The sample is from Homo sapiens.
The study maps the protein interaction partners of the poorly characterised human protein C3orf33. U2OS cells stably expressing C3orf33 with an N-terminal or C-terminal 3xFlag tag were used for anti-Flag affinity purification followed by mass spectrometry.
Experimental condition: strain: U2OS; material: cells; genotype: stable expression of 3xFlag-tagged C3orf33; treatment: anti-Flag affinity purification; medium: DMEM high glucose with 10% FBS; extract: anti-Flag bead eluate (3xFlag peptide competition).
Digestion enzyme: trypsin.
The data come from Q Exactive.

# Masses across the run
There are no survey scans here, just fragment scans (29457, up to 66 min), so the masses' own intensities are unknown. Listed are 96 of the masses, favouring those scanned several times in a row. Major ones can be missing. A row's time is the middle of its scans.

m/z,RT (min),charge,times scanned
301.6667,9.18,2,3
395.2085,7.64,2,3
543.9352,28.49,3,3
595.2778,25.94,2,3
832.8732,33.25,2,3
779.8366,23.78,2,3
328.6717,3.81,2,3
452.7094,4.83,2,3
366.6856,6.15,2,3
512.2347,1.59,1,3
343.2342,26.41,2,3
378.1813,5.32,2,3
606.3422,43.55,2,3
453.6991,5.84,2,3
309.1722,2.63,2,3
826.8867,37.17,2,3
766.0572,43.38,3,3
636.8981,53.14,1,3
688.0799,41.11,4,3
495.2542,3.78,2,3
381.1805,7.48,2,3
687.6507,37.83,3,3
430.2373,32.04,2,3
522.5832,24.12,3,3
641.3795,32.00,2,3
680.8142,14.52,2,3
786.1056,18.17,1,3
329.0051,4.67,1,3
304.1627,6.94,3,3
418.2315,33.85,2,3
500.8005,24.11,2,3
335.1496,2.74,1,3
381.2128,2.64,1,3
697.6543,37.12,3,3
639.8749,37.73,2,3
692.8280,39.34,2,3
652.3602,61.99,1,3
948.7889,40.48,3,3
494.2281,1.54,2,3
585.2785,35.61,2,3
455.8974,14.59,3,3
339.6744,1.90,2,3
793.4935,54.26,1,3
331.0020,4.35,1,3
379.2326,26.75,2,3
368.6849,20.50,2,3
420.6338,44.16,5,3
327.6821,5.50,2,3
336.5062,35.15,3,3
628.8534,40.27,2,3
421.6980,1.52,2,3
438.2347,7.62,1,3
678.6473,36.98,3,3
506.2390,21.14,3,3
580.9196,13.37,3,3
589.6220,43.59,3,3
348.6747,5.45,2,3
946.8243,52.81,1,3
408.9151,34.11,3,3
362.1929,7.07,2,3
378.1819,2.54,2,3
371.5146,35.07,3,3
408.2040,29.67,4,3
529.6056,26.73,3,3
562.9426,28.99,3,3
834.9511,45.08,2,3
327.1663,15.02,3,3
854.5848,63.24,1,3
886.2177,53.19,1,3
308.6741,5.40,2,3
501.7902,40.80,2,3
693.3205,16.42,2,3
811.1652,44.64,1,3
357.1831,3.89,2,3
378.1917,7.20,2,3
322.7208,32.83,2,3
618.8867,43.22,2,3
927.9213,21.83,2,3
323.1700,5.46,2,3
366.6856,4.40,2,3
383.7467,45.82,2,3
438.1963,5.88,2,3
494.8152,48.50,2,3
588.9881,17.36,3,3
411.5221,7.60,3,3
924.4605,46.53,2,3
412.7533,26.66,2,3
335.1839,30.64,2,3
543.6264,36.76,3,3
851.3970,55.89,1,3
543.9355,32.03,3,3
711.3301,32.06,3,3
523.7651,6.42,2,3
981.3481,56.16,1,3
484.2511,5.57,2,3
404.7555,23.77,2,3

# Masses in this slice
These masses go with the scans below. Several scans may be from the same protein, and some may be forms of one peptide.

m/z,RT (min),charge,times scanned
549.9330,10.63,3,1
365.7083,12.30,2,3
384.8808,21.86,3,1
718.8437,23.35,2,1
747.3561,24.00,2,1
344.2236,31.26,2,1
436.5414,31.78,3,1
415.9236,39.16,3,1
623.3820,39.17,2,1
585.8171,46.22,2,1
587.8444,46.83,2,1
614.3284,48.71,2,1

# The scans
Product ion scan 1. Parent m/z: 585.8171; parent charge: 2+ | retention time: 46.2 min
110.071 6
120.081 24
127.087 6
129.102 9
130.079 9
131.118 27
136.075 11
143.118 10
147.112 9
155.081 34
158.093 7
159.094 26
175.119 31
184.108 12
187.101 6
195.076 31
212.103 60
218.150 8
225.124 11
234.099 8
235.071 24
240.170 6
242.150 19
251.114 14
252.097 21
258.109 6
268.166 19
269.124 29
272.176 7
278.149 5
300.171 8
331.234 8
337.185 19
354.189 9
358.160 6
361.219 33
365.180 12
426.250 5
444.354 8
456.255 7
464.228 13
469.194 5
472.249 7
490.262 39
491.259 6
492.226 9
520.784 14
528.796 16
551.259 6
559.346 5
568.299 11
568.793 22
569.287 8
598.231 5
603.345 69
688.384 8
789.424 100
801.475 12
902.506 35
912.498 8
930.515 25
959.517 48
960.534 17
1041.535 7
Fragment annotation: 175.119 y1, 361.219 y3, 490.262 y4, 603.345 y5, 789.424 y6, 902.506 y7, 528.796 y9²⁺, 212.103 b2, 269.124 b3, 158.093 y1-NH3, 472.249 y4-H2O, 195.076 b2-NH3, 251.114 b3-H2O, 252.097 b3-NH3, 365.180 b4-NH3, 551.259 b5-NH3, 184.108 a2, 127.087 PG-CO internal, 155.081 PG internal, 268.166 PGL internal, 272.176 LW-CO internal, 300.171 LW internal, 159.094 W immonium
Putative peptide: NPGLWLESVR
Chance of being right: 0.99
From: Pre-mRNA-processing factor 6 (PRPF6, O94906)

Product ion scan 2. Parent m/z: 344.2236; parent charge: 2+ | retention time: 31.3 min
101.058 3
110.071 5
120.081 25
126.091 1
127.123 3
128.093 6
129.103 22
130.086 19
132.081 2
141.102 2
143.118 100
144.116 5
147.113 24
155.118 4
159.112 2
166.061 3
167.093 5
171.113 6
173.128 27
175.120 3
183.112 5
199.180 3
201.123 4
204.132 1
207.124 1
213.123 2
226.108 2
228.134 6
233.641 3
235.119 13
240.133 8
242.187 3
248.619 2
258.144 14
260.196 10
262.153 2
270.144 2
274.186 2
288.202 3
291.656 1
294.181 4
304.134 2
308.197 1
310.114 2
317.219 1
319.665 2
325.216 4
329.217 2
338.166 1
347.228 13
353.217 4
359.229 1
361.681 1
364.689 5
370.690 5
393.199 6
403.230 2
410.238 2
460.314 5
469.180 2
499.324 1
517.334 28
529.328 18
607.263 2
Fragment annotation: 147.113 y1, 260.196 y2, 347.228 y3, 460.314 y4, 517.334 y5, 171.113 b2, 228.134 b3, 129.103 y1-H2O, 130.086 y1-NH3, 242.187 y2-H2O, 329.217 y3-H2O, 499.324 y5-H2O, 410.238 b5-H2O, 143.118 a2, 173.128 LS-CO internal, 183.112 LS-H2O internal, 201.123 LS internal, 240.133 GLS-H2O internal, 258.144 GLS internal
Putative peptide: GLGLSLK
Chance of being right: 0.30
Competing matches: GLGISIK (0.30); GLGLSIK (0.30)
From: Beta-2-syntrophin (SNTB2, Q13425) (or a close relative)

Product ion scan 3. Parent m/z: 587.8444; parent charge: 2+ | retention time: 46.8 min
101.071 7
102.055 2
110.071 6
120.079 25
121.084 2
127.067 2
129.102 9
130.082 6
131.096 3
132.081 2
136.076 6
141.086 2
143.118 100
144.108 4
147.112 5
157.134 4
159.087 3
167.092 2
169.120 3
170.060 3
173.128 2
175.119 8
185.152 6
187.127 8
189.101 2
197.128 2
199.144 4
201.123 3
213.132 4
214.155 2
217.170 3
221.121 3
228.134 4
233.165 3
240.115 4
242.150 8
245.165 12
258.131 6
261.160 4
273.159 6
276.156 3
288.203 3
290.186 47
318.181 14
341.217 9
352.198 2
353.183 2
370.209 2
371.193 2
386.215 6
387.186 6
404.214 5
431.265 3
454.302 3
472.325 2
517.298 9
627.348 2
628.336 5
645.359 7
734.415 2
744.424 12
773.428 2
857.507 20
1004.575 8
Fragment annotation: 147.112 y1, 276.156 y2, 404.214 y3, 517.298 y4, 645.359 y5, 744.424 y6, 857.507 y7, 1004.575 y8, 318.181 b2, 431.265 b3, 129.102 y1-H2O, 387.186 y3-NH3, 627.348 y5-H2O, 628.336 y5-NH3, 143.118 a1, 290.186 a2, 214.155 QL-CO internal, 228.134 VQ internal, 233.165 FL-CO internal, 242.150 QL internal, 261.160 FL internal, 341.217 LVQ internal, 353.183 LQE-H2O internal, 370.209 QLQ internal, 371.193 LQE internal, 454.302 LVQL internal, 101.071 Q immonium, 102.055 E immonium, 120.079 F immonium
Putative peptide: [+57.0215]-LFLVQLQEK
Chance of being right: 0.85
From: Cleavage and polyadenylation specificity factor subunit 5 (NUDT21, O43809)

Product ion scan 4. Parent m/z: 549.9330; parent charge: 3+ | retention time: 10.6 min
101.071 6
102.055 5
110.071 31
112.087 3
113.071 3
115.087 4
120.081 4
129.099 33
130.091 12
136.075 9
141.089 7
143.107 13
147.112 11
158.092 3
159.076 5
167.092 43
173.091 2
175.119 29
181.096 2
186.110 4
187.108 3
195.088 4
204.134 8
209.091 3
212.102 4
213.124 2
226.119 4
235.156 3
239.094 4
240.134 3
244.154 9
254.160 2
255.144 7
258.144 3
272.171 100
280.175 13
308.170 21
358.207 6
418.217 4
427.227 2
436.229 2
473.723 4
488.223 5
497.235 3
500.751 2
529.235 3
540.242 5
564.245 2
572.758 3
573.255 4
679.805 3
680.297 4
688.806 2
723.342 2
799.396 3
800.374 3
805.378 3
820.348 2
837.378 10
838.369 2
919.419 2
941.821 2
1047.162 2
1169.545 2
Fragment annotation: 175.119 y1, 272.171 y2, 308.170 b2, 436.229 b3, 723.342 b6, 837.378 b7, 688.806 b12²⁺, 158.092 y1-NH3, 254.160 y2-H2O, 255.144 y2-NH3, 418.217 b3-H2O, 820.348 b7-NH3, 572.758 b10-H2O²⁺, 573.255 b10-NH3²⁺, 679.805 b12-H2O²⁺, 680.297 b12-NH3²⁺, 167.092 a1, 280.175 a2, 159.076 TG internal, 187.108 SV internal, 101.071 Q immonium, 102.055 E immonium, 110.071 H immonium, 112.087 R-NH3 immonium
Putative peptide: H[+57.0215]LQTGENHTSVDPR
Chance of being right: 0.50
Competing matches: [+57.0215]-HLQTGENHTSVDPR (0.40)
From: Pre-mRNA-processing factor 6 (PRPF6, O94906)

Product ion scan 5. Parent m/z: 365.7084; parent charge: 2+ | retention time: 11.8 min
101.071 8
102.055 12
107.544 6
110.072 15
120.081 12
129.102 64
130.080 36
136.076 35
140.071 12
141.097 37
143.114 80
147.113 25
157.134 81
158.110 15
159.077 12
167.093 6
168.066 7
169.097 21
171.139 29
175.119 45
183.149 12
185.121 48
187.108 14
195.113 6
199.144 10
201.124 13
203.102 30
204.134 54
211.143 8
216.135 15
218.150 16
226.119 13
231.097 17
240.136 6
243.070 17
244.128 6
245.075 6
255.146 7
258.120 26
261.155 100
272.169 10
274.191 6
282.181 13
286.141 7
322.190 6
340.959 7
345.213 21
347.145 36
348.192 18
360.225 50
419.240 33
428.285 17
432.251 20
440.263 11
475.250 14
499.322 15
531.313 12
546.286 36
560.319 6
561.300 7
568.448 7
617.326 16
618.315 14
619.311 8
Fragment annotation: 204.134 y1, 261.155 y2, 360.225 y3, 475.250 y4, 546.286 y5, 617.326 y6, 187.108 y1-NH3, 244.128 y2-NH3, 157.134 a2, 286.141 ADV internal
Putative peptide: LAADVGK[+57.0215]
Chance of being right: 0.60
From: ADP/ATP translocase 2 (SLC25A5, P05141) (or a close relative), if the peptide is right

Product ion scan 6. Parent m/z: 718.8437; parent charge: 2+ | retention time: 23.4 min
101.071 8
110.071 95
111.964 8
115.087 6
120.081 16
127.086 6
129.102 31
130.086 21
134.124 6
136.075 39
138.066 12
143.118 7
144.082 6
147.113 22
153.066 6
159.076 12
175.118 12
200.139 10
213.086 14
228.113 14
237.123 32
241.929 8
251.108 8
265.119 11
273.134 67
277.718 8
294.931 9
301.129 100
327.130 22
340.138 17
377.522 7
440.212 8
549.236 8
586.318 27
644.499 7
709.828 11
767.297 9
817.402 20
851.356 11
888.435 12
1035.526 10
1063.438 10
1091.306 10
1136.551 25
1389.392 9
Fragment annotation: 147.113 y1, 586.318 y5, 817.402 y8, 888.435 y9, 1035.526 y10, 1136.551 y11, 301.129 b2, 549.236 b4, 851.356 b8, 1063.438 b10, 129.102 y1-H2O, 130.086 y1-NH3, 273.134 a2, 709.828 precursor-H2O²⁺, 159.076 AS internal, 213.086 PD internal, 237.123 YT-CO internal, 265.119 YT internal, 327.130 PDN internal, 440.212 PDNI internal, 110.071 H immonium, 120.081 F immonium, 136.075 Y immonium
Putative peptide: HYTFASGSPDNIK
Chance of being right: 0.99
From: Pleiotropic regulator 1 (PLRG1, O43660)

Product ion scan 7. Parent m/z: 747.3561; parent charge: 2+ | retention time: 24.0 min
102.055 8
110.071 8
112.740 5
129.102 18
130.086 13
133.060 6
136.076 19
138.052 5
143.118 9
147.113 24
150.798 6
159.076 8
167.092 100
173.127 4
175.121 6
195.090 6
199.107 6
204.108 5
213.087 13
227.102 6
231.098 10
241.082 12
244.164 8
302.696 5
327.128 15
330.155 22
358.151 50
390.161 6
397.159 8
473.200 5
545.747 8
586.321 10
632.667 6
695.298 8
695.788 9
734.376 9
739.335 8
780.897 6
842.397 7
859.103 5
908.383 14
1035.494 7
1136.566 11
Fragment annotation: 147.113 y1, 586.321 y5, 1035.494 y10, 1136.566 y11, 358.151 b2, 908.383 b8, 129.102 y1-H2O, 130.086 y1-NH3, 167.092 a1, 330.155 a2, 159.076 AS internal, 213.087 PD internal, 327.128 PDN internal, 110.071 H immonium, 136.076 Y immonium
Putative peptide: H[+57.0215]YTFASGSPDNIK
Chance of being right: 0.30
Competing matches: [+57.0215]-HYTFASGSPDNIK (0.10)
From: Pleiotropic regulator 1 (PLRG1, O43660), if the peptide is right

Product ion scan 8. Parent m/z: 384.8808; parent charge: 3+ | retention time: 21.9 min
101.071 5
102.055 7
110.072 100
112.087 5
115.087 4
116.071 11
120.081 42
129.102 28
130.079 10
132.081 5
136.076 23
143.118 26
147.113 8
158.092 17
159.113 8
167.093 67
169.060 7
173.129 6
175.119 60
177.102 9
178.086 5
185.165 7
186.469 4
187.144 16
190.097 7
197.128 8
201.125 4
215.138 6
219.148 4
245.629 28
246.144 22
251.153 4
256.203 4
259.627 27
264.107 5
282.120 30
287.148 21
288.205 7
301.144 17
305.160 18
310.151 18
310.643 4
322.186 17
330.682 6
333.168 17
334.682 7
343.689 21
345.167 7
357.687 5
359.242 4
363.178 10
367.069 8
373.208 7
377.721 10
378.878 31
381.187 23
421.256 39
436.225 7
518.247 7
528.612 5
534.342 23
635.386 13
Fragment annotation: 175.119 y1, 322.186 y2, 421.256 y3, 534.342 y4, 635.386 y5, 282.120 b2, 381.187 b3, 518.247 b4, 259.627 b4²⁺, 310.151 b5²⁺, 158.092 y1-NH3, 305.160 y2-NH3, 377.721 y6-H2O²⁺, 264.107 b2-H2O, 363.178 b3-H2O, 301.144 b5-H2O²⁺, 357.687 b6-H2O²⁺, 167.093 a1, 378.878 precursor-H2O³⁺, 187.144 TL-CO internal, 197.128 TL-H2O internal, 215.138 TL internal, 110.072 H immonium, 112.087 R-NH3 immonium, 120.081 F immonium
Putative peptide: H[+57.0215]SVHTLVFR
Chance of being right: 0.35
Competing matches: [+57.0215]-HSVHTLVFR (0.35)
From: Pleiotropic regulator 1 (PLRG1, O43660), if the peptide is right

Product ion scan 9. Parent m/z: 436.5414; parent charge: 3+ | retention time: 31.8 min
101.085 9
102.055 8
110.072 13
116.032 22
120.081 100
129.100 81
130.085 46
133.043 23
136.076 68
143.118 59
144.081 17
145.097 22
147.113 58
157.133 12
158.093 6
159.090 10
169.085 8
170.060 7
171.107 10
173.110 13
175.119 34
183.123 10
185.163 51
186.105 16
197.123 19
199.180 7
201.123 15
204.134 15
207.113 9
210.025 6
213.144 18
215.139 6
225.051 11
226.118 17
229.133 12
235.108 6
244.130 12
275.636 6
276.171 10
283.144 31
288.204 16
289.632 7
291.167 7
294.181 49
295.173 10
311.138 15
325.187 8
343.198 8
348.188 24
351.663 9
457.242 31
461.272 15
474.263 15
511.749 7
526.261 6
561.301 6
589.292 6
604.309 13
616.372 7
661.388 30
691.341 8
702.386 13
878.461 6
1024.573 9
Fragment annotation: 147.113 y1, 294.181 y2, 604.309 y4, 691.341 y5, 244.130 b2, 343.198 b3, 457.242 b4, 130.085 y1-NH3, 276.171 y2-H2O, 226.118 b2-H2O, 325.187 b3-H2O, 120.081 F immonium, 133.043 C(cam) immonium, 136.076 Y immonium
Putative peptide: DKVNC[+57.0215]SFYFK
Chance of being right: 0.99
From: Splicing factor U2AF 35 kDa subunit (U2AF1, Q01081) (or a close relative)

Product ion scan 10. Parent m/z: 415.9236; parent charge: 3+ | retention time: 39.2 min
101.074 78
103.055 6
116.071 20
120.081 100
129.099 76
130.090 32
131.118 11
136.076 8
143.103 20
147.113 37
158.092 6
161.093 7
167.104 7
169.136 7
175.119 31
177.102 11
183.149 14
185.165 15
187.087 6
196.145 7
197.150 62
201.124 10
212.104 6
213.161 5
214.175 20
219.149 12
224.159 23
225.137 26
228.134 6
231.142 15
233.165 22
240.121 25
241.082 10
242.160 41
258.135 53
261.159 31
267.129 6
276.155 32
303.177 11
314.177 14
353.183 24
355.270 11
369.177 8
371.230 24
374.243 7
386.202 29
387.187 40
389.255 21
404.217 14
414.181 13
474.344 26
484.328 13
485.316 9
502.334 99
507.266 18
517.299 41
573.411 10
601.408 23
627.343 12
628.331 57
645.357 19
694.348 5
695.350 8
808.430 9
Against scan 3, this peptide measures about 71.07 Da heavier. The peaks in common include scan 3's y1, y2, y3, y4 and y5. Moved by the same mass: scan 3's b2 to 389.255 (b3 here), b3 to 502.334 (b4 here).
Fragment annotation: 147.113 y1, 276.155 y2, 404.217 y3, 517.299 y4, 645.357 y5, 389.255 b3, 502.334 b4, 601.408 b5, 386.202 y3-H2O, 387.187 y3-NH3, 627.343 y5-H2O, 628.331 y5-NH3, 314.177 y5-H2O²⁺, 484.328 b4-H2O, 485.316 b4-NH3, 474.344 a4, 573.411 a5, 374.243 LFL internal, 120.081 F immonium
Putative peptide: KLFLVQLQEK
Chance of being right: 0.99
From: Cleavage and polyadenylation specificity factor subunit 5 (NUDT21, O43809)

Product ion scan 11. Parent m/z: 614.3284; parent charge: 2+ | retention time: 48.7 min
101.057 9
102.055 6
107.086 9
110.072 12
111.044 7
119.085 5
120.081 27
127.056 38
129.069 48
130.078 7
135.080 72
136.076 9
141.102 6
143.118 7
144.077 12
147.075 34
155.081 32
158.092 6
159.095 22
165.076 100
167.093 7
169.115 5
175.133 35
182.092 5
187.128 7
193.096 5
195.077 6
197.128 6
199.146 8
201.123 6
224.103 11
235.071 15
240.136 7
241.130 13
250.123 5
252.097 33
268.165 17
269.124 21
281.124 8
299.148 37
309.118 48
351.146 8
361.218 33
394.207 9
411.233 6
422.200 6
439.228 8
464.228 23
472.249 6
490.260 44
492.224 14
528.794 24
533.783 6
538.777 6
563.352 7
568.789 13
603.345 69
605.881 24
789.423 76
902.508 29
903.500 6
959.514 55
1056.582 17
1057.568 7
Fragment annotation: 361.218 y3, 490.260 y4, 603.345 y5, 789.423 y6, 902.508 y7, 1056.582 y9, 528.794 y9²⁺, 269.124 b2, 439.228 b4, 158.092 y1-NH3, 472.249 y4-H2O, 252.097 b2-NH3, 309.118 b3-NH3, 422.200 b4-NH3, 144.077 a1, 241.130 a2, 411.233 a4, 155.081 PG internal, 268.165 PGL internal, 102.055 E immonium
Putative peptide: [+57.0215]-NPGLWLESVR
Chance of being right: 0.35
From: Pre-mRNA-processing factor 6 (PRPF6, O94906), if the peptide is right

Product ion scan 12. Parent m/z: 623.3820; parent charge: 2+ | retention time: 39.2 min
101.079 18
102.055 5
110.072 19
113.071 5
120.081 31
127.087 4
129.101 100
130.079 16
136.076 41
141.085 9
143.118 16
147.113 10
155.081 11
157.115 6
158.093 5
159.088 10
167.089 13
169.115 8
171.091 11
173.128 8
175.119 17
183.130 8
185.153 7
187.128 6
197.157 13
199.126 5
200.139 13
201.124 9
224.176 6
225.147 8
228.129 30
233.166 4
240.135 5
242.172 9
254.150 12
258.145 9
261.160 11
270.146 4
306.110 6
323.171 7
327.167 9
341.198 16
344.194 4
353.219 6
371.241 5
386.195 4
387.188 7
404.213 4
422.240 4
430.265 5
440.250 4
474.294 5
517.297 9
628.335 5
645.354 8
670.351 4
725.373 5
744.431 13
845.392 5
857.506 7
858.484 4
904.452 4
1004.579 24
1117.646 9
The same neutral mass as scan 10, in a different charge state and at about the same time. The peaks in common include that scan's y1, y3, y4 and y5.
Fragment annotation: 147.113 y1, 404.213 y3, 517.297 y4, 645.354 y5, 744.431 y6, 857.506 y7, 1004.579 y8, 1117.646 y9, 129.101 y1-H2O, 258.145 y2-H2O, 387.188 y3-NH3, 628.335 y5-NH3, 224.176 b2-H2O, 371.241 b3-H2O, 102.055 E immonium, 120.081 F immonium
Putative peptide: KLFLVQLQEK
Chance of being right: 0.99
From: Cleavage and polyadenylation specificity factor subunit 5 (NUDT21, O43809)

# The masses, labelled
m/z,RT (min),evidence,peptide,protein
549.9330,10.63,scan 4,H[+57.0215]LQTGENHTSVDPR (site uncertain),PRPF6
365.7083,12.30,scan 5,LAADVGK[+57.0215] (uncertain),"SLC25A5 (or a close relative), if the peptide is right"
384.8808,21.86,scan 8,H[+57.0215]SVHTLVFR (only a guess),"PLRG1, if the peptide is right"
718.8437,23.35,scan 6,HYTFASGSPDNIK,PLRG1
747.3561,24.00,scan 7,H[+57.0215]YTFASGSPDNIK (only a guess),"PLRG1, if the peptide is right"
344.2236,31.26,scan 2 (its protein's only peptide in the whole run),GLGLSLK (I or L uncertain),SNTB2 (or a close relative) (rests on one peptide)
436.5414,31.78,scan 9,DKVNC[+57.0215]SFYFK,U2AF1 (or a close relative)
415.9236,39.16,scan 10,KLFLVQLQEK,NUDT21
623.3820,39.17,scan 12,KLFLVQLQEK,NUDT21
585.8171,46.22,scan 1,NPGLWLESVR,PRPF6
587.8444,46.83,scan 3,[+57.0215]-LFLVQLQEK,NUDT21
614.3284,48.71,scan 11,[+57.0215]-NPGLWLESVR (only a guess),"PRPF6, if the peptide is right"

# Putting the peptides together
- Scans 1 and 4: 2 peptides of Pre-mRNA-processing factor 6 (PRPF6, O94906). These scans cover residues 190-203 and 776-785 of its 941 residues. Scan 11 may belong here too.
- Scans 3, 10 and 12: 2 peptides of Cleavage and polyadenylation specificity factor subunit 5 (NUDT21, O43809). These scans cover residues 173-182 of its 227 residues.